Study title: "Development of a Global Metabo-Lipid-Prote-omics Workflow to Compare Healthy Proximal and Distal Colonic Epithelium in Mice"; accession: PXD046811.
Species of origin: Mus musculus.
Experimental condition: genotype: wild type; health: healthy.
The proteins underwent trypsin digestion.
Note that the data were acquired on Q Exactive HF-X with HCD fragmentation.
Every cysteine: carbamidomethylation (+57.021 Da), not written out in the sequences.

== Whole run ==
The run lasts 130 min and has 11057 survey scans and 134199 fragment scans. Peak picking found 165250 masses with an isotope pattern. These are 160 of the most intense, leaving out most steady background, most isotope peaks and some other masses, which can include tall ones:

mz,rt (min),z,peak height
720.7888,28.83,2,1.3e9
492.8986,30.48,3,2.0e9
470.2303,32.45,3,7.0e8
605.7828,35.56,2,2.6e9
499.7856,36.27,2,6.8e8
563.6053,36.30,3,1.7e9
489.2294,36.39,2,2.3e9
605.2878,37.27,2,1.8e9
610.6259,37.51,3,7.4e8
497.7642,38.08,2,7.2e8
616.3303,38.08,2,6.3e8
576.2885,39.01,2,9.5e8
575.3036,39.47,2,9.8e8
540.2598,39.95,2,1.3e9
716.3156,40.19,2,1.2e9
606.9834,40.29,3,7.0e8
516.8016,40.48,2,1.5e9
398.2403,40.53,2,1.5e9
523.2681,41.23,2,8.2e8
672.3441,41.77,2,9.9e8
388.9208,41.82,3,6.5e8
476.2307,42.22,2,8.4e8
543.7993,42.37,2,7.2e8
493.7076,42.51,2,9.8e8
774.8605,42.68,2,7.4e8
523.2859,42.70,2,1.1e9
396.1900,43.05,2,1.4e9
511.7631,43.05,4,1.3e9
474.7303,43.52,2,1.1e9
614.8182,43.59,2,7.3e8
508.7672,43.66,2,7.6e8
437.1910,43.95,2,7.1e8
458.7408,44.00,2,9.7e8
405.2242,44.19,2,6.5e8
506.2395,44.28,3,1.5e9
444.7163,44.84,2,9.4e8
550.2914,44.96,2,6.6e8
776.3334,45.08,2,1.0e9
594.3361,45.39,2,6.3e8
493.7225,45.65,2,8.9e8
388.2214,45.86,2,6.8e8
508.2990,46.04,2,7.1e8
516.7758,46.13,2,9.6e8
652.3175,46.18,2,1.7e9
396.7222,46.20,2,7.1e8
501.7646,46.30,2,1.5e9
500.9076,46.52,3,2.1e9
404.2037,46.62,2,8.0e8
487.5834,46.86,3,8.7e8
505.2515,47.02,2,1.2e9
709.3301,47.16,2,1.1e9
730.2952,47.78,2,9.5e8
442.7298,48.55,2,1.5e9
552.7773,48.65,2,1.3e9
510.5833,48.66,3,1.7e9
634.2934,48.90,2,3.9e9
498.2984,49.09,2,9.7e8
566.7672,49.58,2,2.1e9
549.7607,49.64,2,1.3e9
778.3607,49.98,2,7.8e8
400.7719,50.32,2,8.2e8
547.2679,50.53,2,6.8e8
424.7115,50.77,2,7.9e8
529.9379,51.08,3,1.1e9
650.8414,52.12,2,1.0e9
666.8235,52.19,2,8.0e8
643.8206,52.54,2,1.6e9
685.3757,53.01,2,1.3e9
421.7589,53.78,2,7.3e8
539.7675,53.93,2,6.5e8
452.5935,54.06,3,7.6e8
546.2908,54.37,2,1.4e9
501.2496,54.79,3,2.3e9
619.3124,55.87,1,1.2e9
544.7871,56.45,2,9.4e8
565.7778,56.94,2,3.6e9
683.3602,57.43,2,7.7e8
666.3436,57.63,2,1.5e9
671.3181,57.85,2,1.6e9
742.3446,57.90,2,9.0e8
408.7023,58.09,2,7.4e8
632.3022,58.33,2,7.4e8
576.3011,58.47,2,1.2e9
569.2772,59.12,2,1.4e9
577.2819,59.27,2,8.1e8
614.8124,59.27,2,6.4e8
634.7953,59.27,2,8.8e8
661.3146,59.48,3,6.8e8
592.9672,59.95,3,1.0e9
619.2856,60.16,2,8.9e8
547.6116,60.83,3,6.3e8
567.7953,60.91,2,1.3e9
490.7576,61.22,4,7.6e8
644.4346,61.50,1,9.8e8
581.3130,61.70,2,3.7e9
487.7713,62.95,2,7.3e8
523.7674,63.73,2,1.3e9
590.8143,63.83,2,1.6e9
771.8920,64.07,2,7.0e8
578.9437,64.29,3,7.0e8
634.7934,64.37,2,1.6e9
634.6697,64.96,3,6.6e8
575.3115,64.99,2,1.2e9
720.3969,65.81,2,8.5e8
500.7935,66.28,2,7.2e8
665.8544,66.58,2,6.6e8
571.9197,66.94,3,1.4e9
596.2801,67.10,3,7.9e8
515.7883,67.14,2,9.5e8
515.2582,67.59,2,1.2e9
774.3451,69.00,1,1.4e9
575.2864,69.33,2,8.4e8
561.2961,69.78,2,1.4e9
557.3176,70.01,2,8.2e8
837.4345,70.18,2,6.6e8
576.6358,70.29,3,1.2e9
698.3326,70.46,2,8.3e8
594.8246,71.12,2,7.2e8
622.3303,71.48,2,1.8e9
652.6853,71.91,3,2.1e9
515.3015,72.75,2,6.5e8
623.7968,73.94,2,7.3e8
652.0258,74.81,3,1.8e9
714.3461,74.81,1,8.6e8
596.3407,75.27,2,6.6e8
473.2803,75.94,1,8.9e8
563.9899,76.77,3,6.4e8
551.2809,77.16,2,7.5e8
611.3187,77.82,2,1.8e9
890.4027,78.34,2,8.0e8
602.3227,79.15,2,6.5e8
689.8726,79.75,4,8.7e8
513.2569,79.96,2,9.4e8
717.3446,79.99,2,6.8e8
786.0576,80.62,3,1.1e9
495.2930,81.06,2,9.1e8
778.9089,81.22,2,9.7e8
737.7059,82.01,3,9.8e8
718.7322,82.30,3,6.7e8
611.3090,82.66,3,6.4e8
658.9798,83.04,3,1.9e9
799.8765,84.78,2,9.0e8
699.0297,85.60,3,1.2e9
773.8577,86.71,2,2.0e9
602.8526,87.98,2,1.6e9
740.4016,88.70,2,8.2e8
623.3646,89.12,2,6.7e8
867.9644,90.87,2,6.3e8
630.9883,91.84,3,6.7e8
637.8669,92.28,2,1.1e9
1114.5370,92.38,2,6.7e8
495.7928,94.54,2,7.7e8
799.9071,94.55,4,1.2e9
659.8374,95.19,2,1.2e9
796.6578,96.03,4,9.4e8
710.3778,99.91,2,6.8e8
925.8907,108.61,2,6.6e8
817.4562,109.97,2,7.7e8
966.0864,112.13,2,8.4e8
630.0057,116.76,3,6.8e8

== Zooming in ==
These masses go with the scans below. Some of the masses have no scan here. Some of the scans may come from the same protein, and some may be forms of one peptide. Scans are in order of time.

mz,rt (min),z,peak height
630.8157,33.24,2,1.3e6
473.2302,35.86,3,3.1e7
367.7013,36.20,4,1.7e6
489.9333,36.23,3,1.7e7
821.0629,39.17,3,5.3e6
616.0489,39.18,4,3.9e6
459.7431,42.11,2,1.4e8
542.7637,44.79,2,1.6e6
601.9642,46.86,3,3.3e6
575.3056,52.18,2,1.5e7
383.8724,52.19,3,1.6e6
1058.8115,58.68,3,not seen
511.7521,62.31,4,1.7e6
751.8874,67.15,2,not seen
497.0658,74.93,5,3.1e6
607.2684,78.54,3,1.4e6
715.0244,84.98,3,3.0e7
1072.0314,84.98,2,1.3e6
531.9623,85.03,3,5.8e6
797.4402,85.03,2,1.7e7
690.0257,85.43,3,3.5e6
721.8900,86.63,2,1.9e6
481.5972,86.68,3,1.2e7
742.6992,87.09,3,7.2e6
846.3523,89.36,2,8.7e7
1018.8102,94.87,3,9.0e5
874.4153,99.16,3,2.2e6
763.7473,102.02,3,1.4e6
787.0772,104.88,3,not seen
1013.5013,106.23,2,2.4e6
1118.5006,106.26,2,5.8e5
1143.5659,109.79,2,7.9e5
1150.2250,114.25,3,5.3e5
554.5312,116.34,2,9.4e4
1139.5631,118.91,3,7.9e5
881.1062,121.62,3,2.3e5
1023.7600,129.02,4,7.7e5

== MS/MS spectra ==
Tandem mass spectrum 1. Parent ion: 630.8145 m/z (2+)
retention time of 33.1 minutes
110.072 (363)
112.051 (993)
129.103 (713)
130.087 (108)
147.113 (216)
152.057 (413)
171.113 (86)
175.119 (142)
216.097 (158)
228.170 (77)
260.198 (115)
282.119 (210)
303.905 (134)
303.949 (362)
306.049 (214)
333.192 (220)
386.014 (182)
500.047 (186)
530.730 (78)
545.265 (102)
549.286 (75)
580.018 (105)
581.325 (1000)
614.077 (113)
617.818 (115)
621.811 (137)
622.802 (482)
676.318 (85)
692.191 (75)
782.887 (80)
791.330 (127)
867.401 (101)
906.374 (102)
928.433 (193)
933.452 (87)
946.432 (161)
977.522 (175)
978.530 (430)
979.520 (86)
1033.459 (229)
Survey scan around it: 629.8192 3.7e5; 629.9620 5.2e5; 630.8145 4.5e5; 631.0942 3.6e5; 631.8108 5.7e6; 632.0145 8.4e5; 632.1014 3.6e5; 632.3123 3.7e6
Matched peaks:
147.113 y_1 +K
333.192 y_2 +W
946.432 y_8
1033.459 y_9 +S
228.170 b_2 +KV
928.433 b_9
129.103 y_1-H2O
130.087 y_1-NH3
621.811 p-H2O^2
Putative peptide: KVSPGSQEDWK
Confidence: 90%
Alternatives: nothing close

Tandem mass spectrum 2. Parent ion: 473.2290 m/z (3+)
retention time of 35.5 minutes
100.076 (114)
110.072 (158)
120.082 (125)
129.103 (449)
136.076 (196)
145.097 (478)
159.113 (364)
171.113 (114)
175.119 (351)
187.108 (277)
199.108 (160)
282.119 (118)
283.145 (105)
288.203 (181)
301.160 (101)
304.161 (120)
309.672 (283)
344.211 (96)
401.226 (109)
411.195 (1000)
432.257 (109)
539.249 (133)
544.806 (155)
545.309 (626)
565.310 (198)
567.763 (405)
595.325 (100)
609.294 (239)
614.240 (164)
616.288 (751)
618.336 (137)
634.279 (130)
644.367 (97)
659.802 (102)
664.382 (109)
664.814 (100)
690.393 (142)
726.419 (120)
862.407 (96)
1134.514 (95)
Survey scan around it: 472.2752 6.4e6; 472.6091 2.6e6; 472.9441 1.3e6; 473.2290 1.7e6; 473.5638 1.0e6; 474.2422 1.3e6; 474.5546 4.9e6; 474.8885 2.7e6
Matched peaks:
175.119 y_1 +R
304.161 y_2 +E
432.257 y_3 +K
618.336 y_4 +W
309.672 y_4^2
862.407 y_6 +ED
539.249 y_8^2 +SQ
1134.514 y_9 +G
567.763 y_9^2
616.288 y_10^2 +P
411.195 y_10^3
659.802 y_11^2 +S
187.108 b_2 +VS
301.160 y_4-NH3^2
159.113 a_2
614.240 PGSQED internal
Putative peptide: VSPGSQEDWKER
Confidence: 99%
Alternatives: nothing close

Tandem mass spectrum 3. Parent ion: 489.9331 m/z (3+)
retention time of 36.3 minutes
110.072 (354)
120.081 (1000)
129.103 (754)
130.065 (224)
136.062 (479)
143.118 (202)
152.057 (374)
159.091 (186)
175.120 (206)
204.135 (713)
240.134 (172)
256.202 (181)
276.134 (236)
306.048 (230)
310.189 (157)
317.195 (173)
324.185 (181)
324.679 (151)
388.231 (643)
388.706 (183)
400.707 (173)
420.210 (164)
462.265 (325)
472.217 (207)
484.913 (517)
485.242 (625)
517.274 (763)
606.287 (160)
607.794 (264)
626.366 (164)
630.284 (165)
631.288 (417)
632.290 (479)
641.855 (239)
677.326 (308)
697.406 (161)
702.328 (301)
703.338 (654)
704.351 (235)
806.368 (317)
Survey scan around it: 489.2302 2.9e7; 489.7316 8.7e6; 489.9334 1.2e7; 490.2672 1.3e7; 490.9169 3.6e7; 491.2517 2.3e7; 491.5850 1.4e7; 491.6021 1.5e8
Matched peaks:
175.120 y_1 +R
317.195 y_3 +AA
388.231 y_4 +A
517.274 y_5 +E
400.707 y_7^2 +PW
641.855 y_11^2
159.091 imm W
Putative peptide: ANKRPTPWEAAAR
Confidence: 99%
Alternatives: nothing close

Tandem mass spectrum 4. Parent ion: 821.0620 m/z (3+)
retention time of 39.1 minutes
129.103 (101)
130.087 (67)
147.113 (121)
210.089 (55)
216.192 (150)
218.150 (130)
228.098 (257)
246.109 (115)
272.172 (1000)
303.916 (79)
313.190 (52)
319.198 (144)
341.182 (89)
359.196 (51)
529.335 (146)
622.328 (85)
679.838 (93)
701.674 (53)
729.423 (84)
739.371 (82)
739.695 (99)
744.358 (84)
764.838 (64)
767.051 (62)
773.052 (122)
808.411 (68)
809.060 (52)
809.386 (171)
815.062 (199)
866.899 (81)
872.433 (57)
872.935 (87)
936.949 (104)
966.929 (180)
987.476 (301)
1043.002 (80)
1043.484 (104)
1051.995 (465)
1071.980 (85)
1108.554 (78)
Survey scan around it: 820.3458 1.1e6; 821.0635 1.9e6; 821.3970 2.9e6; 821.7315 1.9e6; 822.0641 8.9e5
Matched peaks:
147.113 y_1 +K
218.150 y_2 +A
319.198 y_3 +T
529.335 y_5 +PI
729.423 y_7 +AE
622.328 y_11^2
679.838 y_12^2 +D
744.358 y_13^2 +E
808.411 y_14^2 +K
872.433 y_15^2 +Q
936.949 y_16^2 +E
987.476 y_17^2 +T
1051.995 y_18^2 +E
1108.554 y_19^2 +I
773.052 y_20^3 +T
246.109 b_3 +GST
359.196 b_4 +I
809.386 b_14^2
866.899 b_15^2 +D
966.929 b_17^2 +AE
1071.980 b_19^2 +PI
129.103 y_1-H2O
130.087 y_1-NH3
1043.002 y_18-H2O^2
1043.484 y_18-NH3^2
228.098 b_3-H2O
341.182 b_4-H2O
815.062 p-H2O^3
872.935 y_15^2 M+1
Putative peptide: GSTIETEQKEDRNEDAEPITAK
Confidence: 99%
Alternatives: nothing close

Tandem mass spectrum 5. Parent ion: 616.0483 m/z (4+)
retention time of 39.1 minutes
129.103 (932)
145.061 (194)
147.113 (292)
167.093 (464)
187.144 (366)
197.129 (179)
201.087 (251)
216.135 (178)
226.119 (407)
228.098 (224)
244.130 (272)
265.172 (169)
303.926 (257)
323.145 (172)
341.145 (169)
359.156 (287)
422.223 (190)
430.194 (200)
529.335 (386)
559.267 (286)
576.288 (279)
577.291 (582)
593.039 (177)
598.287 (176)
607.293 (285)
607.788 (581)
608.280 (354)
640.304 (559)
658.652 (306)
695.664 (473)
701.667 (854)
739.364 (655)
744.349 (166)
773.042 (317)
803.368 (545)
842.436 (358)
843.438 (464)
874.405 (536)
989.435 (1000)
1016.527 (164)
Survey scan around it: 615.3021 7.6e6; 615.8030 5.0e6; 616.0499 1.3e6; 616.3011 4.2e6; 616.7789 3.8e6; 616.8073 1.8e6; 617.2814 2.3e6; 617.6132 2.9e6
The same neutral mass as scan 4, at another charge and at about the same time. Shared peaks include scan 4's y_1, y_5, y_13^2 and y_20^3.
Matched peaks:
147.113 y_1 +K
529.335 y_5
265.172 y_5^2
744.349 y_13^2
658.652 y_17^3
701.667 y_18^3 +E
739.364 y_19^3 +I
773.042 y_20^3 +T
145.061 b_2 +GS
129.103 y_1-H2O
228.098 b_3-H2O
341.145 TEQ-H2O internal
359.156 TEQ internal
Putative peptide: GSTIETEQKEDRNEDAEPITAK
Confidence: 90%
Alternatives: nothing close

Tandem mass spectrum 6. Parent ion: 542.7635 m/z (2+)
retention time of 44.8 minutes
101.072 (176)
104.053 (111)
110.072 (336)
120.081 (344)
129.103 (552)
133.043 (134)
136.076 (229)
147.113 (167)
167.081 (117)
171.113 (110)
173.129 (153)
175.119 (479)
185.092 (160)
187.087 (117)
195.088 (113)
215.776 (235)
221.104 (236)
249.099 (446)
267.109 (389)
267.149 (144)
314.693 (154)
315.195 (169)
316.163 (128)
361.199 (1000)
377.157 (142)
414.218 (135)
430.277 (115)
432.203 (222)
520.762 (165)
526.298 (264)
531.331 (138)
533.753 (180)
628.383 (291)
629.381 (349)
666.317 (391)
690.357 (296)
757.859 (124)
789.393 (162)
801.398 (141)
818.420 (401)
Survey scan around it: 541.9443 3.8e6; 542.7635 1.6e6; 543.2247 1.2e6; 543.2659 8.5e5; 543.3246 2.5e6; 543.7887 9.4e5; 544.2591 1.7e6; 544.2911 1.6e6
Matched peaks:
175.119 y_1 +R
361.199 y_2 +W
690.357 y_5 +TLD
818.420 y_6 +Q
267.109 b_2 +EH
801.398 y_6-NH3
249.099 b_2-H2O
377.157 b_3-H2O
533.753 p-H2O^2
101.072 imm Q
110.072 imm H
Putative peptide: EHQTLDWR
Confidence: 99%
Alternatives: nothing close

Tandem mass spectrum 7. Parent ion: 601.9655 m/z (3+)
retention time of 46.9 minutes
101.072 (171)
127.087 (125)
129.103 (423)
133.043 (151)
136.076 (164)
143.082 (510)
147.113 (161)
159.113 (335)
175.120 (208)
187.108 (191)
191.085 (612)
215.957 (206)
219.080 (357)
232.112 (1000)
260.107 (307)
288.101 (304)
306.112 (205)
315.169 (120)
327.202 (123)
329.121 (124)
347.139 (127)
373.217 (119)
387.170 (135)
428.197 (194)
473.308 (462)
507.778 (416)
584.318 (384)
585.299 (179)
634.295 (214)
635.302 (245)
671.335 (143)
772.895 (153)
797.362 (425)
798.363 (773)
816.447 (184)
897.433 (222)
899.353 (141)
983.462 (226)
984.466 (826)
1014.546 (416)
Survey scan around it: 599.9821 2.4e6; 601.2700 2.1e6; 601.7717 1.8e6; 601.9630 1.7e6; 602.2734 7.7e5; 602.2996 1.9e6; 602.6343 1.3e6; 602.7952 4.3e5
Matched peaks:
147.113 y_1 +K
473.308 y_4 +PTK
816.447 y_7 +DEV
1014.546 y_9 +PT
507.778 y_9^2
772.895 y_14^2
260.107 b_2 +CV
347.139 b_3 +S
129.103 y_1-H2O
671.335 y_12-NH3^2
428.197 b_4-H2O
133.043 a_1
232.112 a_2
315.169 SVQ internal
327.202 PTK internal
101.072 imm Q
Putative peptide: CVSVQTDPTDEVPTKK
Confidence: 90%
Alternatives: nothing close
Probable co-eluting peptide: SMSVYCTPTR [z=2] - y_1 175.120, b_2 219.080, b_3 306.112, y_3 373.217, y_5 634.295, y_6 797.362, y_8 983.462

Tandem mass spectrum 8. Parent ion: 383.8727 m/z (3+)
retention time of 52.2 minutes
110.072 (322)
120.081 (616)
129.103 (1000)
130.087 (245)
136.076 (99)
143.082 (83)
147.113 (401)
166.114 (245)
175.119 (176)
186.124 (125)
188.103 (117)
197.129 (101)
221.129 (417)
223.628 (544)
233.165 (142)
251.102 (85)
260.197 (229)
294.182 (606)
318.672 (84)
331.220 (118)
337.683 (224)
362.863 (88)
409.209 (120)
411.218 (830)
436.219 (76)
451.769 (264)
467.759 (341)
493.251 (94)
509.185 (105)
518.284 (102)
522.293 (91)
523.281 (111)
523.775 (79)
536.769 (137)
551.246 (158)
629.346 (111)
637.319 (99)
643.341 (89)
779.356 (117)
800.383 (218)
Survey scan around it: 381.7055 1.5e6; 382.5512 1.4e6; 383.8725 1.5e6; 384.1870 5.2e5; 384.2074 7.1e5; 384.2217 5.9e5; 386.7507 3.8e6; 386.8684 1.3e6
Matched peaks:
175.119 y_1 +R
331.220 y_2 +R
166.114 y_2^2
223.628 y_3^2 +D
337.683 y_5^2 +ID
411.218 y_6^2 +F
467.759 y_7^2 +L
518.284 y_8^2 +T
188.103 a_2
120.081 imm F
Putative peptide: NTLFIDDRR
Confidence: 99%
Alternatives: nothing close

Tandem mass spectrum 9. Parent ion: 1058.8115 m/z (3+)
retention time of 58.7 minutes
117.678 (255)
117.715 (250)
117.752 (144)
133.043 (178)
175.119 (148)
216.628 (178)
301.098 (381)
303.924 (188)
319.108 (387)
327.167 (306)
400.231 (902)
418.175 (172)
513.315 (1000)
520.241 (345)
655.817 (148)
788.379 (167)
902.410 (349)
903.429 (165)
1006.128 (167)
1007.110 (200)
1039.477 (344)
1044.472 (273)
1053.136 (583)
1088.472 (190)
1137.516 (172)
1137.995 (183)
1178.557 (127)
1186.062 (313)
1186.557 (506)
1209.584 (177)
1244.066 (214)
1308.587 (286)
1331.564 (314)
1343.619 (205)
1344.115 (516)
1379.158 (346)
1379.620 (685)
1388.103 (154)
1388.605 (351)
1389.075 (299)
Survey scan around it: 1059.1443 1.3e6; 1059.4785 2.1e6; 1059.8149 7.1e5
Matched peaks:
175.119 y_1 +R
400.231 y_3 +PQ
513.315 y_4 +I
788.379 y_6 +CD
902.410 y_7 +N
1039.477 y_8 +H
520.241 y_8^2
1209.584 y_10 +GL
655.817 y_11^2 +T
1186.062 y_19^2
1343.619 y_22^2 +AED
1006.128 y_25^3 +CVA
319.108 b_3 +GTC
418.175 b_4 +V
1088.472 b_10
1331.564 b_23^2
1388.103 b_24^2 +I
301.098 b_3-H2O
1053.136 p-NH3^3
133.043 imm C(cam)
1186.557 y_19^2 M+1
1344.115 y_22^2 M+1
1388.605 b_24^2 M+1
Putative peptide: GTCVAAEDQRPINYCETGLHNCDIPQR
Confidence: 99%
Alternatives: nothing close

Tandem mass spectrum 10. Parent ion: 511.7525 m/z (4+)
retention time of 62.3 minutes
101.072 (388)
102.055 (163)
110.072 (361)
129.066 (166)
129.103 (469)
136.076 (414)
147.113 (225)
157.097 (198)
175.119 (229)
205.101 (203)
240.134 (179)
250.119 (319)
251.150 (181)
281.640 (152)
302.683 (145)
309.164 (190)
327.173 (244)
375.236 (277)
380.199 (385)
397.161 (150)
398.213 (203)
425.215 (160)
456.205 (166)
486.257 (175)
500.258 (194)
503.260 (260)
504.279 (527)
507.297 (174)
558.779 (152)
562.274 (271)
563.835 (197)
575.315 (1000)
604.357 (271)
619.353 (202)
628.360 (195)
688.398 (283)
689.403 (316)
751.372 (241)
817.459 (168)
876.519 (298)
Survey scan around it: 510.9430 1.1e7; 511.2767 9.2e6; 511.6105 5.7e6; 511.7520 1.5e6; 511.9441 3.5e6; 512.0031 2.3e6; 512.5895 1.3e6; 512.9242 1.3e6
Matched peaks:
175.119 y_1 +R
425.215 y_3 +SY
562.274 y_4 +H
281.640 y_4^2
503.260 y_9^2
558.779 y_10-NH3^2
101.072 imm Q
110.072 imm H
136.076 imm Y
Putative peptide: CVHIWNTQSGSLVHSYR
Confidence: 90%
Alternatives: nothing close

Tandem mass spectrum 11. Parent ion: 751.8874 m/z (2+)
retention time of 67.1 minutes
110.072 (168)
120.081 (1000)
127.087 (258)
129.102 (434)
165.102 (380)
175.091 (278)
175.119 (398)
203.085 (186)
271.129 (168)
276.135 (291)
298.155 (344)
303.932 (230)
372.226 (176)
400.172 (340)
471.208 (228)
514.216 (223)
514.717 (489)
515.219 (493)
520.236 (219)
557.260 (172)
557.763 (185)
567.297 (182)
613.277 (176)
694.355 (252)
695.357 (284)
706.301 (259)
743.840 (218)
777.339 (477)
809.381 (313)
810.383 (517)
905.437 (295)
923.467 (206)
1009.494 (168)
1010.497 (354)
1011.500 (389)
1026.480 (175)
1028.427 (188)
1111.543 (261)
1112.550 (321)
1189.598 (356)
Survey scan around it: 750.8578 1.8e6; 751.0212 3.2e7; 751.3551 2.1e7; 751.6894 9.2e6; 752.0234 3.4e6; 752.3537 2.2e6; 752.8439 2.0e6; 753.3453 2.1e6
Matched peaks:
809.381 b_6
1009.494 b_8 +IS
129.102 y_1-H2O
905.437 b_7-NH3
120.081 imm F
Putative peptide: KFMWSEISYLAK
Confidence: 20%
Alternatives: IYHSEERVGKER - 20%

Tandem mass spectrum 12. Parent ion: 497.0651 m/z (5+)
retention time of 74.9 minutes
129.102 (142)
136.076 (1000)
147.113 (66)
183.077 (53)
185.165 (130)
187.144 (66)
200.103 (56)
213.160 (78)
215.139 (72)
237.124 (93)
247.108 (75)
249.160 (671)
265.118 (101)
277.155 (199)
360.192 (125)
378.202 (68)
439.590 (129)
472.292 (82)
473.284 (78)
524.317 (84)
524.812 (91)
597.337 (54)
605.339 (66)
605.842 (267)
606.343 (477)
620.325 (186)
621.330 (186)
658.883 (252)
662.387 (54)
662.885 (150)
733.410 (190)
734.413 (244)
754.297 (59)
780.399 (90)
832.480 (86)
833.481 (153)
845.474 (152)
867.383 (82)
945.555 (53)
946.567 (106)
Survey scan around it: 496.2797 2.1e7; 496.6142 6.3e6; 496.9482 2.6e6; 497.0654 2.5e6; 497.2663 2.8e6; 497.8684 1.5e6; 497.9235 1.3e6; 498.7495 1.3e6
Matched peaks:
147.113 y_1 +K
845.474 y_8
658.883 y_12^2
439.590 y_12^3
200.103 b_2 +AQ
129.102 y_1-H2O
183.077 b_2-NH3
Putative peptide: AQDEGHLSDIVPFKVPGKDTVTK
Confidence: 60%
Alternatives: nothing close

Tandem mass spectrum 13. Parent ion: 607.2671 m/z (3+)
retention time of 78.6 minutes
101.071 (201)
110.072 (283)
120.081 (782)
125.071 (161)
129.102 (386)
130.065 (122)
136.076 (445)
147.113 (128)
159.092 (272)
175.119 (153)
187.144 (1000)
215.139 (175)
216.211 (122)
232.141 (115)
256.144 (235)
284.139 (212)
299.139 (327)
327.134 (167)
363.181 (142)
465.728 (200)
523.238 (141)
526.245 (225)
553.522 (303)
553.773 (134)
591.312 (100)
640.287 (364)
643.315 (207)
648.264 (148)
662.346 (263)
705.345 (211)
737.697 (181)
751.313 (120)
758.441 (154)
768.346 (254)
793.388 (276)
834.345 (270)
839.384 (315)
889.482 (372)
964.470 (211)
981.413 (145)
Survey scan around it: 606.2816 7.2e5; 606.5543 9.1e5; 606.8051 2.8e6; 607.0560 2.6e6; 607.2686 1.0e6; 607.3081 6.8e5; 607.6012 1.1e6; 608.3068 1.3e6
Matched peaks:
175.119 y_1 +R
232.141 y_2 +G
363.181 y_3 +M
526.245 y_4 +Y
640.287 y_5 +N
768.346 y_6 +Q
839.384 y_7 +A
648.264 b_6
834.345 b_7 +W
981.413 b_8 +F
751.313 y_6-NH3
101.071 imm Q
120.081 imm F
136.076 imm Y
159.092 imm W
Putative peptide: KAMDSDWFAQNYMGR
Confidence: 99%
Alternatives: nothing close

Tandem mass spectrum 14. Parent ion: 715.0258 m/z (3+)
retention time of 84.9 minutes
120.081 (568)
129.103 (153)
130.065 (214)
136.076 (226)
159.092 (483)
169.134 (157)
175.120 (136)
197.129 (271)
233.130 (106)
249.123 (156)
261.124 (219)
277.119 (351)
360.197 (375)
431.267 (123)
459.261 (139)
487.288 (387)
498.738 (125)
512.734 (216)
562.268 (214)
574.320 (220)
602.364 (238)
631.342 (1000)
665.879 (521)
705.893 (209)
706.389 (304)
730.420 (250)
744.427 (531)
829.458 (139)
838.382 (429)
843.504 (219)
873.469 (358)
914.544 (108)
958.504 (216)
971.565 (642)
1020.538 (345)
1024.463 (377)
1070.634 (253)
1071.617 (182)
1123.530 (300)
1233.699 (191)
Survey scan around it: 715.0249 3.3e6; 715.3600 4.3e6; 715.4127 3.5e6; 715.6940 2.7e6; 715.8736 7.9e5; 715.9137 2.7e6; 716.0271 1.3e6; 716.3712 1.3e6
Matched peaks:
487.288 y_5
574.320 y_6 +S
631.342 y_7 +G
744.427 y_8 +I
873.469 y_9 +E
1020.538 y_10 +F
838.382 b_9
1024.463 b_10 +W
512.734 b_10^2
1123.530 b_11 +V
562.268 b_11^2
129.103 y_1-H2O
249.123 FE-CO internal
277.119 FE internal
120.081 imm F
159.092 imm W
Putative peptide: SSNAGHQGVWVFEIGSPATAK
Confidence: 90%
Alternatives: nothing close
Probable co-eluting peptide: VPYVGALQGGLTVR [z=2] - y_1 175.120, b_2 197.129, b_4 459.261, y_6 602.364, y_7 730.420, y_8 843.504, y_9 914.544, y_10 971.565, y_11 1070.634, y_12 1233.699

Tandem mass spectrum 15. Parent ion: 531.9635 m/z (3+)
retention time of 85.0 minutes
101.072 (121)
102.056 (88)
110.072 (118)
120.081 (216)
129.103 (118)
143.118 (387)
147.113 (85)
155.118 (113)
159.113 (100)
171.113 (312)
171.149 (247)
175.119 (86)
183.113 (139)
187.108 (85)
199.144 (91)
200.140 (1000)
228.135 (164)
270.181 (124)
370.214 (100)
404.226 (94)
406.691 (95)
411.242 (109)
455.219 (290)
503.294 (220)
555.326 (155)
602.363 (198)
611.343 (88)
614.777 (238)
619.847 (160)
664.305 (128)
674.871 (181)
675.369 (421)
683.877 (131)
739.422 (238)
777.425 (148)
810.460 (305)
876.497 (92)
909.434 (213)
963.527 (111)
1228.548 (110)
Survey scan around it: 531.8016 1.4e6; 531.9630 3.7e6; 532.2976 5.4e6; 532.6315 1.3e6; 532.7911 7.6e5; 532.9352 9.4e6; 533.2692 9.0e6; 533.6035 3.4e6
Matched peaks:
175.119 y_1 +R
404.226 y_4 +SAA
503.294 y_5 +V
602.363 y_6 +V
739.422 y_7 +H
370.214 y_7^2
810.460 y_8 +A
555.326 y_11^2 +SIV
619.847 y_12^2 +E
683.877 y_13^2 +Q
228.135 b_2 +NI
674.871 b_13^2
675.369 y_13-NH3^2
200.140 a_2
143.118 VA-CO internal
159.113 VS-CO internal
171.113 VA internal
171.149 VV-CO internal
187.108 VS internal
199.144 VV internal
101.072 imm Q
102.056 imm E
110.072 imm H
Putative peptide: NIQESIVAHVVSAAR
Confidence: 99%
Alternatives: nothing close

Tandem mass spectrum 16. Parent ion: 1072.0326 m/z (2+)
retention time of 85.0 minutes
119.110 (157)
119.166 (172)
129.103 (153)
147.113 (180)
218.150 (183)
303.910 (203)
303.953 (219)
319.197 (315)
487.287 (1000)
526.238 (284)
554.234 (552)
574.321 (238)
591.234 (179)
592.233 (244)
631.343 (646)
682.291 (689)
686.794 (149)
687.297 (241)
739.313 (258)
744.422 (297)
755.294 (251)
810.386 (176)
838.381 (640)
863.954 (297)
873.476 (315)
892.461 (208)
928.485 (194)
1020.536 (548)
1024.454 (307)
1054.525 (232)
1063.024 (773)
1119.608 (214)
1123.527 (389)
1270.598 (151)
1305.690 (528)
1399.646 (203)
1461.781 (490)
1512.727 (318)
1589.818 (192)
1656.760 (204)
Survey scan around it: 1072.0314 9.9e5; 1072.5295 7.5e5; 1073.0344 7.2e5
Same neutral mass as scan 14, in a different charge state and at about the same time. Shared peaks include scan 14's b_10, b_11, y_5, y_6, y_7, y_8, y_9 and y_10.
Matched peaks:
147.113 y_1 +K
218.150 y_2 +A
319.197 y_3 +T
487.287 y_5 +PA
574.321 y_6 +S
631.343 y_7 +G
744.422 y_8 +I
873.476 y_9 +E
1020.536 y_10 +F
1119.608 y_11 +V
1305.690 y_12 +W
1461.781 y_14 +GV
1589.818 y_15 +Q
863.954 y_16^2 +H
892.461 y_17^2 +G
554.234 b_6
682.291 b_7 +Q
739.313 b_8 +G
838.381 b_9 +V
1024.454 b_10 +W
1123.527 b_11 +V
1270.598 b_12 +F
1399.646 b_13 +E
1512.727 b_14 +I
1656.760 b_16 +GS
129.103 y_1-H2O
526.238 a_6
810.386 a_9
1063.024 p-H2O^2
Putative peptide: SSNAGHQGVWVFEIGSPATAK
Confidence: 99%
Alternatives: nothing close

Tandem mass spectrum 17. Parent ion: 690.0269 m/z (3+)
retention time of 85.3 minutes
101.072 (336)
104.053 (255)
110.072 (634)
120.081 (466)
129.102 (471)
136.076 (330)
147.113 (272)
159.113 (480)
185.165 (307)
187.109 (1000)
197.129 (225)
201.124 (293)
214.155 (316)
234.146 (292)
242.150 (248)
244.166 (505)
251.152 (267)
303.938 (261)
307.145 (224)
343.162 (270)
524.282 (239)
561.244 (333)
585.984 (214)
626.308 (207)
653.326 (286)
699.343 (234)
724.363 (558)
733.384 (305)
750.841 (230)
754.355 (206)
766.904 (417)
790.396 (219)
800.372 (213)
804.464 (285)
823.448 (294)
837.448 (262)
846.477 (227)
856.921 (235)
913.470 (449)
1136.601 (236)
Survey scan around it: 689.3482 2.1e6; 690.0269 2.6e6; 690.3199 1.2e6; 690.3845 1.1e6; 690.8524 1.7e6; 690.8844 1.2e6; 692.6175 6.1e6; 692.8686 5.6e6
Matched peaks:
524.282 y_4
653.326 y_5 +E
724.363 y_6 +A
837.448 y_7 +L
733.384 b_6
846.477 b_7 +L
101.072 imm Q
136.076 imm Y
Putative peptide: KYVQDVLQEQLAESVYR
Confidence: 90%
Alternatives: nothing close

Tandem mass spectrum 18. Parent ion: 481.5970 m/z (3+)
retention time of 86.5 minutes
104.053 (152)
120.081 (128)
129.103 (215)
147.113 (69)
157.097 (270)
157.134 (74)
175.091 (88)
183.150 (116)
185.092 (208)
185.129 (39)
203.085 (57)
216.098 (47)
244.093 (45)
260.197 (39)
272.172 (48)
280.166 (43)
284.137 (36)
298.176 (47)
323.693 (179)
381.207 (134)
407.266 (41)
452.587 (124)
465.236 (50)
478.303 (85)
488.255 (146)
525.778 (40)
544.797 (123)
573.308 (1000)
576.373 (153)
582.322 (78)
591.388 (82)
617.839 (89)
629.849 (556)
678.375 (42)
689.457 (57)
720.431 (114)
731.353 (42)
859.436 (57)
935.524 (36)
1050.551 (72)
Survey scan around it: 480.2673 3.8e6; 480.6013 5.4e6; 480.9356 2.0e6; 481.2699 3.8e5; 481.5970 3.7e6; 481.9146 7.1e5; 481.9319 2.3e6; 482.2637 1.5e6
Matched peaks:
272.172 y_2 +PR
323.693 y_5^2 +AFR
381.207 y_6^2 +D
488.255 y_8^2 +VD
544.797 y_9^2 +L
573.308 y_10^2 +G
629.849 y_11^2 +L
678.375 y_12^2 +P
452.587 y_12^3
185.092 b_2 +SP
298.176 b_3 +L
280.166 b_3-H2O
157.097 a_2
120.081 imm F
Putative peptide: SPLGLVDDAFRPR
Confidence: 99%
Alternatives: nothing close

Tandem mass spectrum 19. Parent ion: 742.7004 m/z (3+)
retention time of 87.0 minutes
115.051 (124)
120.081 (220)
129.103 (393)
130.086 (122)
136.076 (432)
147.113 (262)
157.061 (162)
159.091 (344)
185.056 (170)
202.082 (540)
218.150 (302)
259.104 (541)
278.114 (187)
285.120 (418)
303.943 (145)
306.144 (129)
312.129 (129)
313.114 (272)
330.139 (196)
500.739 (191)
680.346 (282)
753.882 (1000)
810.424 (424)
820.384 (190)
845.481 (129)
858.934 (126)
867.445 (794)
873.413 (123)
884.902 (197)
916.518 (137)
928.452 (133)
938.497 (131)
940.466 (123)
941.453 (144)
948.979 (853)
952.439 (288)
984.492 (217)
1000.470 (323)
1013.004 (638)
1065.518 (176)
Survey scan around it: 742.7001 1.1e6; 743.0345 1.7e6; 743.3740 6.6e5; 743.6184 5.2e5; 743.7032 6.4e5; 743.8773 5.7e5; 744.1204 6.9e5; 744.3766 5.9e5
Matched peaks:
147.113 y_1 +K
218.150 y_2 +A
680.346 y_12^2
753.882 y_13^2 +F
810.424 y_14^2 +I
867.445 y_15^2 +N
948.979 y_16^2 +Y
984.492 y_17^2 +A
1013.004 y_18^2 +G
202.082 b_2 +SN
259.104 b_3 +G
330.139 b_4 +A
129.103 y_1-H2O
130.086 y_1-NH3
858.934 y_15-NH3^2
940.466 y_16-NH3^2
185.056 b_2-NH3
312.129 b_4-H2O
313.114 b_4-NH3
278.114 YN internal
120.081 imm F
136.076 imm Y
Putative peptide: SNGAYNIFANDRESIENLAK
Confidence: 90%
Alternatives: nothing close

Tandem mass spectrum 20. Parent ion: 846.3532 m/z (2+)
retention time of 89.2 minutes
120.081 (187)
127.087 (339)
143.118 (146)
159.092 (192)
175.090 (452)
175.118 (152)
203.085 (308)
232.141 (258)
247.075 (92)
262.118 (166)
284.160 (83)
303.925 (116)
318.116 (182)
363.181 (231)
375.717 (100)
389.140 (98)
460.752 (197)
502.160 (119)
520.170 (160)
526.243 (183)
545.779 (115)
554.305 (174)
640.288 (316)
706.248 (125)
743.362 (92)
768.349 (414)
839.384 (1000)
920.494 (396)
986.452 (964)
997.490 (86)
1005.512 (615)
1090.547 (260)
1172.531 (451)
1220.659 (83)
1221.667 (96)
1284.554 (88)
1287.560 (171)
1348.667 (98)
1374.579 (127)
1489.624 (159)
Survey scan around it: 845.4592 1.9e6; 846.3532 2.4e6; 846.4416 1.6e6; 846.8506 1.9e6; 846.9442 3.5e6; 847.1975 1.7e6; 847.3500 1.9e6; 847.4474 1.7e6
Relative to scan 13, this peptide measures about 128.09 Da lighter. The peaks in common include that scan's y_1, y_2, y_3, y_4, y_5, y_6 and y_7. Shifted by that mass: scan 13's b_6 to 520.170 (b_5 here), b_7 to 706.248 (b_6 here).
Matched peaks:
175.118 y_1 +R
232.141 y_2 +G
363.181 y_3 +M
526.243 y_4 +Y
640.288 y_5 +N
768.349 y_6 +Q
839.384 y_7 +A
986.452 y_8 +F
1172.531 y_9 +W
1287.560 y_10 +D
1374.579 y_11 +S
1489.624 y_12 +D
203.085 b_2 +AM
318.116 b_3 +D
520.170 b_5 +SD
706.248 b_6 +W
502.160 b_5-H2O
175.090 a_2
247.075 MD internal
120.081 imm F
159.092 imm W
Putative peptide: AMDSDWFAQNYMGR
Confidence: 99%
Alternatives: nothing close

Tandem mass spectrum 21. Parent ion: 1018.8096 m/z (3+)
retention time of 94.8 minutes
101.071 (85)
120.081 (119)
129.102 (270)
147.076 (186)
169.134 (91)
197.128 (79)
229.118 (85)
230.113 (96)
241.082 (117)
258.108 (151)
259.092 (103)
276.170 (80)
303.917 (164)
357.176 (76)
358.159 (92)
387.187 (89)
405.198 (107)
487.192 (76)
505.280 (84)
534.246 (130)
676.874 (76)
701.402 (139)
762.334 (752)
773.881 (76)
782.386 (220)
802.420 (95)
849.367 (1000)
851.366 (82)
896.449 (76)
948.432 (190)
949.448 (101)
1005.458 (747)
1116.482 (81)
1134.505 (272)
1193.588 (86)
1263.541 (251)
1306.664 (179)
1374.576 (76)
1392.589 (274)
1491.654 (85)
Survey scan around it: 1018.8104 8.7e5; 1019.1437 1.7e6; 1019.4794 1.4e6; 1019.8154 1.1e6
Matched peaks:
405.198 y_3 +EEK
534.246 y_4 +E
762.334 y_6 +PM
849.367 y_7 +S
948.432 y_8 +V
1005.458 y_9 +G
1134.505 y_10 +E
1263.541 y_11 +E
1392.589 y_12 +E
1491.654 y_13 +V
276.170 b_2 +FK
505.280 b_4 +TQ
701.402 b_6 +PV
1193.588 b_10
1306.664 b_11 +I
782.386 b_13^2 +QE
896.449 b_15^2 +VE
129.102 y_1-H2O
387.187 y_3-H2O
1116.482 y_10-H2O
1374.576 y_12-H2O
773.881 b_13-NH3^2
169.134 PV-CO internal
197.128 PV internal
229.118 EV internal
230.113 TQ internal
241.082 EE-H2O internal
258.108 QE internal
259.092 EE internal
357.176 QEV internal
358.159 DEI internal
101.071 imm Q
120.081 imm F
Putative peptide: FKTQPVTFDEIQEVEEEGVSPMEEEK
Confidence: 99%
Alternatives: nothing close

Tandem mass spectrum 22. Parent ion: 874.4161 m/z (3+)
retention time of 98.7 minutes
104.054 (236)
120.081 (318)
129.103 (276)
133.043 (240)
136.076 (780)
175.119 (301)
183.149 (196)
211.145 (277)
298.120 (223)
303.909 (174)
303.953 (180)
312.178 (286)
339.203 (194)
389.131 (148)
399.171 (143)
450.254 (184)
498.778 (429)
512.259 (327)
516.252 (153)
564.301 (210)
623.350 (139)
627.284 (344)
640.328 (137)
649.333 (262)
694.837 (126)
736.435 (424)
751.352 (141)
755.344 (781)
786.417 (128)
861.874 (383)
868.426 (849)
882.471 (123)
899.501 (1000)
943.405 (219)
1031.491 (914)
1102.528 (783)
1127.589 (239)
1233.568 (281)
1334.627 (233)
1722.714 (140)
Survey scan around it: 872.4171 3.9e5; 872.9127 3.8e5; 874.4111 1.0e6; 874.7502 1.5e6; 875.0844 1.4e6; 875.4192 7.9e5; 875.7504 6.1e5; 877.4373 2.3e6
Matched peaks:
175.119 y_1 +R
312.178 y_2 +H
512.259 y_4 +AE
627.284 y_5 +D
755.344 y_6 +Q
868.426 y_7 +I
1031.491 y_8 +Y
516.252 y_8^2
1102.528 y_9 +A
1233.568 y_10 +M
1334.627 y_11 +T
861.874 y_14^2 +PMC
943.405 y_15^2 +Y
211.145 b_2 +LP
736.435 b_7
899.501 b_8 +Y
1127.589 b_10 +PM
882.471 b_8-NH3
183.149 a_2
339.203 PLQ internal
389.131 PMC internal
623.350 PLQANV internal
104.054 imm M
133.043 imm C(cam)
136.076 imm Y
Putative peptide: LPLQANVYPMCTMAYIQDAEHR
Confidence: 98%
Alternatives: nothing close

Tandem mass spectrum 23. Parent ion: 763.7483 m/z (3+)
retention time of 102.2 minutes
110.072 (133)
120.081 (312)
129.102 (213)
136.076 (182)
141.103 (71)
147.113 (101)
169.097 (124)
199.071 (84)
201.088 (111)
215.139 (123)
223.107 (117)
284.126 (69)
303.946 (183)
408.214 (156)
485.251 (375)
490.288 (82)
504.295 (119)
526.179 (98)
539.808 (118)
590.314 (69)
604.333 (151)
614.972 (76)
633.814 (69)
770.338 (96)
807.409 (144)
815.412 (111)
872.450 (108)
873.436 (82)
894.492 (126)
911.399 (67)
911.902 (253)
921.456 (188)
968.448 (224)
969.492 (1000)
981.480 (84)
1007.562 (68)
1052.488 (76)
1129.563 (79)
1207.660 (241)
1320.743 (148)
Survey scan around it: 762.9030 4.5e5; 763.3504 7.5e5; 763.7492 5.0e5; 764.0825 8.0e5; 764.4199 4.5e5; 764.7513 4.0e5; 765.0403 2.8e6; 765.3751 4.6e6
Matched peaks:
590.314 y_5
815.412 y_8 +PGA
408.214 y_8^2
872.450 y_9 +G
969.492 y_10 +P
485.251 y_10^2
894.492 b_9
1007.562 b_10 +L
504.295 b_10^2
539.808 b_11^2 +A
1207.660 b_12 +E
604.333 b_12^2
1320.743 b_13 +L
129.102 a_2
141.103 PA-CO internal
169.097 PA internal
201.088 AE internal
Putative peptide: VGGRPAWLGLAELPGPGALACAR
Confidence: 90%
Alternatives: nothing close

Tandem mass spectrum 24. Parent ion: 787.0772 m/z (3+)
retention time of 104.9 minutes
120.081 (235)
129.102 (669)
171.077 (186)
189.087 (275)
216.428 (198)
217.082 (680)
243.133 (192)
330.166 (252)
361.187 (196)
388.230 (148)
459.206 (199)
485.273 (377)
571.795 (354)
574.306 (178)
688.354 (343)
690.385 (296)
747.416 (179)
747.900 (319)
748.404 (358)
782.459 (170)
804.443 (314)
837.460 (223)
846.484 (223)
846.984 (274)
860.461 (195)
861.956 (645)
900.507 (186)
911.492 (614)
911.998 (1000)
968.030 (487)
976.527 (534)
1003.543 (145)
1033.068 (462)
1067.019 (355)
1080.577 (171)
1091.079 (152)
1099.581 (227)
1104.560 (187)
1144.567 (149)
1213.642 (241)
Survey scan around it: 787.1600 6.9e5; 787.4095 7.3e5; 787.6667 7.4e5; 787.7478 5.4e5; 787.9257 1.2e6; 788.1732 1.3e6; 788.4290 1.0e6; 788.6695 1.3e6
Matched peaks:
1213.642 b_11
Putative peptide: VLDELTLSRADLEMQIEN(deam)LR
Confidence: 20%
Alternatives: VLDELTLSRADLEMQ(deam)IENLR - 15%

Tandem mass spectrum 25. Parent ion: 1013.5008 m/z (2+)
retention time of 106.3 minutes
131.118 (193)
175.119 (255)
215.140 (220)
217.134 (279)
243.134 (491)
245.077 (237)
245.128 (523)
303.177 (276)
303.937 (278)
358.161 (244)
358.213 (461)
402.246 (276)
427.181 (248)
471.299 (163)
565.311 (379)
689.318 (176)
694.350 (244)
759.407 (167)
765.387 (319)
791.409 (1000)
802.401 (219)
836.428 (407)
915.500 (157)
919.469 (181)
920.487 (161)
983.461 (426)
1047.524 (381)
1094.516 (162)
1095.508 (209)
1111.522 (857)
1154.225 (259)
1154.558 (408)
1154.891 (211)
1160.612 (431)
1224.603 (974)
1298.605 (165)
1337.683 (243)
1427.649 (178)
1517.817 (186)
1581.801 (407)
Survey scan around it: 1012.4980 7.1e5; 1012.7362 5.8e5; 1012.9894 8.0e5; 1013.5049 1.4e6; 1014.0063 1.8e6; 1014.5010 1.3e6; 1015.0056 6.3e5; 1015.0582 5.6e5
Matched peaks:
175.119 y_1 +R
303.177 y_2 +Q
402.246 y_3 +V
565.311 y_4 +Y
694.350 y_5 +E
765.387 y_6 +A
836.428 y_7 +A
983.461 y_8 +M(ox)
1111.522 y_9 +Q
1224.603 y_10 +I
1337.683 y_11 +I
1581.801 y_13 +PF
791.409 y_13^2
245.077 b_2 +ED
358.161 b_3 +L
689.318 b_6 +SPF
802.401 b_7 +I
919.469 y_8-CH4SO
1047.524 y_9-CH4SO
1160.612 y_10-CH4SO
1517.817 y_13-CH4SO
759.407 y_13-CH4SO^2
427.181 b_4-H2O
217.134 PF-CO internal
245.128 PF internal
358.213 PFI internal
471.299 PFII internal
Putative peptide: EDLSPFIIQM(ox)AAEYVQR
Confidence: 99%
Alternatives: nothing close

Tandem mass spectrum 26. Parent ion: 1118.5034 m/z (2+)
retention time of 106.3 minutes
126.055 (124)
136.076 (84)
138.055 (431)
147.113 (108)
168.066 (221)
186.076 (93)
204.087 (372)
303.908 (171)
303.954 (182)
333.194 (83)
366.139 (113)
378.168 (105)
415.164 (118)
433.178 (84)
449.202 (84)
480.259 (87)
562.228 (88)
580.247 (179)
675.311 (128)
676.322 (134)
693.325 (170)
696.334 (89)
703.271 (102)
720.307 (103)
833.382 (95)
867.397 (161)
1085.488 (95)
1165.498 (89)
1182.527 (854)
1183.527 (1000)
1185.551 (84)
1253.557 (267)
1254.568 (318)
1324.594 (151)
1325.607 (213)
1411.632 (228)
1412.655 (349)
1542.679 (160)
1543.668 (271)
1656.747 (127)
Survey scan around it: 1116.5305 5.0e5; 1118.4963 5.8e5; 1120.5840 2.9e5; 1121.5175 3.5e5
Matched peaks:
147.113 y_1 +K
333.194 y_2 +W
480.259 y_3 +F
696.334 y_5 +TD
867.397 y_7 +GN
1085.488 y_9 +SM
1182.527 y_10 +P
1253.557 y_11 +A
1324.594 y_12 +A
1411.632 y_13 +S
1542.679 y_14 +M
433.178 b_4
580.247 b_5 +F
693.325 b_6 +I
1165.498 y_10-NH3
415.164 b_4-H2O
562.228 b_5-H2O
675.311 b_6-H2O
378.168 TEF internal
449.202 ATEF internal
1183.527 y_10 M+1
1254.568 y_11 M+1
1325.607 y_12 M+1
Putative peptide: MATEFIMSAAPSMGNTDFWK isolated at M+1
Confidence: 99%
Alternatives: nothing close

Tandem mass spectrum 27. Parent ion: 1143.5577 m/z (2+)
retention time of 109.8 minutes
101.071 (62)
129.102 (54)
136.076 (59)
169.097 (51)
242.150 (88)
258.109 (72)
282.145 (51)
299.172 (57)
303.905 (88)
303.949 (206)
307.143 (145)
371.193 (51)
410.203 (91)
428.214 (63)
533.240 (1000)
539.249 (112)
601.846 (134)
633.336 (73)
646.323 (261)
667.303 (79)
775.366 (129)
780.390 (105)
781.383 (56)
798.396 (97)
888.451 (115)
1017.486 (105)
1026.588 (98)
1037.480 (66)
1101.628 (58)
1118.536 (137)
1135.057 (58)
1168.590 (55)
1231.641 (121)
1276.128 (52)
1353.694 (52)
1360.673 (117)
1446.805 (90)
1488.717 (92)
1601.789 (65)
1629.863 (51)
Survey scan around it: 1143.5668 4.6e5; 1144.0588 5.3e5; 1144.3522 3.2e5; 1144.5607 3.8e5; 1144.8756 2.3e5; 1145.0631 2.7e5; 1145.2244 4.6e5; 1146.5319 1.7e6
Matched peaks:
307.143 y_2 +CK
533.240 y_4 +PE
646.323 y_5 +L
775.366 y_6 +E
888.451 y_7 +L
1017.486 y_8 +E
1118.536 y_9 +T
1231.641 y_10 +L
1360.673 y_11 +E
1488.717 y_12 +Q
1601.789 y_13 +L
428.214 b_4
798.396 b_7 +EQL
1168.590 b_10 +QEL
129.102 y_1-H2O
282.145 b_3-H2O
410.203 b_4-H2O
539.249 b_5-H2O
667.303 b_6-H2O
780.390 b_7-H2O
781.383 b_7-NH3
1037.480 b_9-H2O
1135.057 p-NH3^2
242.150 LQ internal
258.109 QE internal
299.172 GLQ internal
371.193 LQE internal
101.071 imm Q
Putative peptide: EGLQEQLQELTELELPECK
Confidence: 90%
Alternatives: nothing close

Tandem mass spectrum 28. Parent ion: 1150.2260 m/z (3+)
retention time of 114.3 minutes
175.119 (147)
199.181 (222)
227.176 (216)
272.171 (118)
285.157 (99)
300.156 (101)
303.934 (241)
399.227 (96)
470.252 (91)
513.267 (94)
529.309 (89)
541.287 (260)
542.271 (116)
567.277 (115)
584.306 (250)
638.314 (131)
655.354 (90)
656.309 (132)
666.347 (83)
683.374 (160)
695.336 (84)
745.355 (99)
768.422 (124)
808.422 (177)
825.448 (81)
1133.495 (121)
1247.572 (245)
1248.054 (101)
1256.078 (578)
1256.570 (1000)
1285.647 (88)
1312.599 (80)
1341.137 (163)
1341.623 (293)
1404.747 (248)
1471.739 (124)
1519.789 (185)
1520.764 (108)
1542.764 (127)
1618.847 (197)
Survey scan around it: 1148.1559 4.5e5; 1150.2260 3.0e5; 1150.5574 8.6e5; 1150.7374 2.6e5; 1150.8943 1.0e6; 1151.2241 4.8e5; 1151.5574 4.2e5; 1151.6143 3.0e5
Matched peaks:
175.119 y_1 +R
470.252 y_4 +GTH
541.287 y_5 +A
656.309 y_6 +D
1133.495 y_9 +CW(diox)V
1256.078 y_22^2
1312.599 y_23^2 +L
1341.137 y_24^2 +G
227.176 b_2 +IL
655.354 b_6
768.422 b_7 +L
825.448 b_8 +G
1247.572 y_22-NH3^2
638.314 b_6-NH3
808.422 b_8-NH3
199.181 a_2
285.157 NLG internal
1256.570 y_22^2 M+1
Putative peptide: ILAQDNLGLPNGLTFDAFSSQLCW(diox)VDAGTHR
Confidence: 40%
Alternatives: nothing close

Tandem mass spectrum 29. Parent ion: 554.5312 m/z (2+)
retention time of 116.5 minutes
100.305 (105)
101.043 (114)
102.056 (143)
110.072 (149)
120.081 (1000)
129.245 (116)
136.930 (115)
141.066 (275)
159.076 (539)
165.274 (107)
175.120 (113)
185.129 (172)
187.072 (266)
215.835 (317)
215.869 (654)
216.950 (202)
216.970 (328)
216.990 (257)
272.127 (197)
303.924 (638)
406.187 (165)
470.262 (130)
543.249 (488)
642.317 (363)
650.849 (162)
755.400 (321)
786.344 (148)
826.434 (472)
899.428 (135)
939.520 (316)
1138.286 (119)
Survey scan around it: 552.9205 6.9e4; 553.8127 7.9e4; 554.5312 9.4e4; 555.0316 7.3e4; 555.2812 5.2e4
Matched peaks: no assignments
Putative peptide: none found

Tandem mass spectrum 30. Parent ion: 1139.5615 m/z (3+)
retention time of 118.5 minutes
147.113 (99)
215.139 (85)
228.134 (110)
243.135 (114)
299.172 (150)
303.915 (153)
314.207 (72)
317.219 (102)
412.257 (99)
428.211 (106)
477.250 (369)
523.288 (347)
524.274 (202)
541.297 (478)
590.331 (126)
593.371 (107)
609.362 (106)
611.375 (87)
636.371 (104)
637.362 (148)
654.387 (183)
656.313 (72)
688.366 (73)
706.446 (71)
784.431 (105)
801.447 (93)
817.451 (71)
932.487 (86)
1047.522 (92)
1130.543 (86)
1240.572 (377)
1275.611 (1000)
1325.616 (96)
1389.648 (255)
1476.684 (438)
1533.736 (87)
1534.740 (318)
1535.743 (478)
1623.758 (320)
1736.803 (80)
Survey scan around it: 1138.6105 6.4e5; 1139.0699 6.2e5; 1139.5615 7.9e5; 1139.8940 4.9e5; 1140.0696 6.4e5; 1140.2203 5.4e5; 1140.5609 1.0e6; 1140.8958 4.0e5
Matched peaks:
656.313 y_6
541.297 b_5
1325.616 y_11-NH3
523.288 b_5-H2O
524.274 b_5-NH3
Putative peptide: ILAQDNLGLPNGLTFDAFSSQLCWVDAGTHR
Confidence: 40%
Alternatives: ILAQDLNGLPNGLTFDAFSSQLCWVDAGTHR - 20%

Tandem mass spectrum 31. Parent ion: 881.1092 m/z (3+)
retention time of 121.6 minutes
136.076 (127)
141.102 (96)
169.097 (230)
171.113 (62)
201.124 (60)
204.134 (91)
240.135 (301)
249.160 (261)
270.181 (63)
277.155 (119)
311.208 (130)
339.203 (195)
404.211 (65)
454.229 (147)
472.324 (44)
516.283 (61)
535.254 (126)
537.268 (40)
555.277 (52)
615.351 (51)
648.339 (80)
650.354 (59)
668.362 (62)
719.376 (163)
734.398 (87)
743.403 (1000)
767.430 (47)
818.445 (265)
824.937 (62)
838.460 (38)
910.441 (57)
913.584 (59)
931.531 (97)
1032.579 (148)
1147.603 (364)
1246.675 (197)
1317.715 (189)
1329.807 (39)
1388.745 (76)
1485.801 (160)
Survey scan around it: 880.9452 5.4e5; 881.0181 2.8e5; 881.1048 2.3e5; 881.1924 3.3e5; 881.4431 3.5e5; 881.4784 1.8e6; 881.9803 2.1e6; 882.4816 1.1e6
Matched peaks:
472.324 y_4
910.441 b_10
Putative peptide: ADAGRGN(deam)GPLPLGGSGLMEEMSALLAR
Confidence: 45%
Alternatives: nothing close

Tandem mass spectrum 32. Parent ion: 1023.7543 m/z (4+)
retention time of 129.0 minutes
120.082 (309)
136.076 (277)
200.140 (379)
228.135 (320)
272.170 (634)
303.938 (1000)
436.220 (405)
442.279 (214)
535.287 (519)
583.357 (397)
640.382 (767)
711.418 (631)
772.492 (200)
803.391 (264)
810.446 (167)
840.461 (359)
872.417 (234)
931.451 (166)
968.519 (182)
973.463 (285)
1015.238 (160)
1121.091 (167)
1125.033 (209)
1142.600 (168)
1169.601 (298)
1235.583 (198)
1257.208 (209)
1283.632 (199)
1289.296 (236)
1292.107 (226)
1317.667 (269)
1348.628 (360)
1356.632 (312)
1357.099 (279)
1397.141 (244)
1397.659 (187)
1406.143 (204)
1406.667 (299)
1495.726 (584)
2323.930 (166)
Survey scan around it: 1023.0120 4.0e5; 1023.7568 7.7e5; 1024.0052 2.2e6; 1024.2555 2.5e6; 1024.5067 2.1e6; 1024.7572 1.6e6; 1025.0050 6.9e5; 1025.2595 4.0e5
Matched peaks:
272.170 y_2 +PR
583.357 y_5 +PTL
640.382 y_6 +G
711.418 y_7 +A
840.461 y_8 +E
968.519 y_9 +Q
1169.601 y_11 +NS
228.135 b_2 +QV
803.391 b_15-NH3^2
200.140 a_2
120.082 imm F
136.076 imm Y
Putative peptide: QVYGLNFGSKEDANVFASAMMHALEVLNSQEAGPTLPR
Confidence: 60%
Alternatives: nothing close

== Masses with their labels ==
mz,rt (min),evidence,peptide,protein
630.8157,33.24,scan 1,KVSPGSQEDWK,Synpo2
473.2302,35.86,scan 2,VSPGSQEDWKER,Synpo2
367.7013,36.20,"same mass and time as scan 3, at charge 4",ANKRPTPWEAAAR,Synpo2
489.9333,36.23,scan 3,ANKRPTPWEAAAR,Synpo2
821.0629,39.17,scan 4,GSTIETEQKEDRNEDAEPITAK,Enah
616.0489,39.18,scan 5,GSTIETEQKEDRNEDAEPITAK,Enah
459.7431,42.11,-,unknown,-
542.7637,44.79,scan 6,EHQTLDWR,Pdcd2
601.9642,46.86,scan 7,CVSVQTDPTDEVPTKK,Son
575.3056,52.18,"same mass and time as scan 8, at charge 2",NTLFIDDRR,Asah1
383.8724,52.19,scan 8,NTLFIDDRR,Asah1
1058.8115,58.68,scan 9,GTCVAAEDQRPINYCETGLHNCDIPQR,Nid1
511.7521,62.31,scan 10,CVHIWNTQSGSLVHSYR,Tbl1x
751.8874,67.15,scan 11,KFMWSEISYLAK (only a guess),"Man2a1, if the peptide is right"
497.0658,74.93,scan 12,AQDEGHLSDIVPFKVPGKDTVTK (uncertain),"Hadhb, if the peptide is right"
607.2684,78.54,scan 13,KAMDSDWFAQNYMGR,Hadhb
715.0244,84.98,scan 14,SSNAGHQGVWVFEIGSPATAK,Nid1
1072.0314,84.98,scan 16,SSNAGHQGVWVFEIGSPATAK,Nid1
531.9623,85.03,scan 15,NIQESIVAHVVSAAR,Synpo2
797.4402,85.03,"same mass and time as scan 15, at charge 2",NIQESIVAHVVSAAR,Synpo2
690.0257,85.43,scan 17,KYVQDVLQEQLAESVYR,Nos1
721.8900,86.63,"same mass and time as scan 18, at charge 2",SPLGLVDDAFRPR,Synpo2
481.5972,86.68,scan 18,SPLGLVDDAFRPR,Synpo2
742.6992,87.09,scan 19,SNGAYNIFANDRESIENLAK,Nid1
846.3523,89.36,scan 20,AMDSDWFAQNYMGR,Hadhb
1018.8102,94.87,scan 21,FKTQPVTFDEIQEVEEEGVSPMEEEK,Ag2
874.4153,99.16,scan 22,LPLQANVYPMCTMAYIQDAEHR,Man2a1
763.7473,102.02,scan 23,VGGRPAWLGLAELPGPGALACAR,Pdcd2
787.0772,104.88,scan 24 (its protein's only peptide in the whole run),VLDELTLSRADLEMQIEN(deam)LR (only a guess),"Krt16 (or a close relative), a contaminant, if the peptide is right (rests on one peptide)"
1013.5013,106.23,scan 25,EDLSPFIIQM(ox)AAEYVQR,Nid1
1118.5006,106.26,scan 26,MATEFIMSAAPSMGNTDFWK isolated at M+1,Parp4
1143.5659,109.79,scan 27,EGLQEQLQELTELELPECK,Krtcap3 (or a close relative)
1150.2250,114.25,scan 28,ILAQDNLGLPNGLTFDAFSSQLCW(diox)VDAGTHR (only a guess),"Nid1, if the peptide is right"
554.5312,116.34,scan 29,unknown,-
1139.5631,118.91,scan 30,ILAQDNLGLPNGLTFDAFSSQLCWVDAGTHR (only a guess),"Nid1, if the peptide is right"
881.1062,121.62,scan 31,ADAGRGN(deam)GPLPLGGSGLMEEMSALLAR (only a guess),"Enah, if the peptide is right"
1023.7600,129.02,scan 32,QVYGLNFGSKEDANVFASAMMHALEVLNSQEAGPTLPR (uncertain),"a variant or close relative of Enah, if the peptide is right"

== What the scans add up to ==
- Scans 1, 2, 3, 15 and 18: 5 peptides of Synaptopodin-2 (Synpo2, E9Q1U2). These scans cover residues 1119-1159 and 1161-1173 of its 1257 residues.
- Scans 6 and 23: 2 peptides of Programmed cell death protein 2 (Pdcd2, P46718). These scans cover residues 31-53 and 157-164 of its 343 residues.
- Scans 9, 14, 16, 19 and 25: 4 peptides of Nidogen-1 (Nid1, P10493). These scans cover residues 124-140, 232-272 and 746-772 of its 1245 residues. Scans 28 and 30 may belong here too.
- Scans 13 and 20: 2 peptides of Trifunctional enzyme subunit beta, mitochondrial (Hadhb, Q99JY0). These scans cover residues 392-406 of its 475 residues. Scan 12 may belong here too.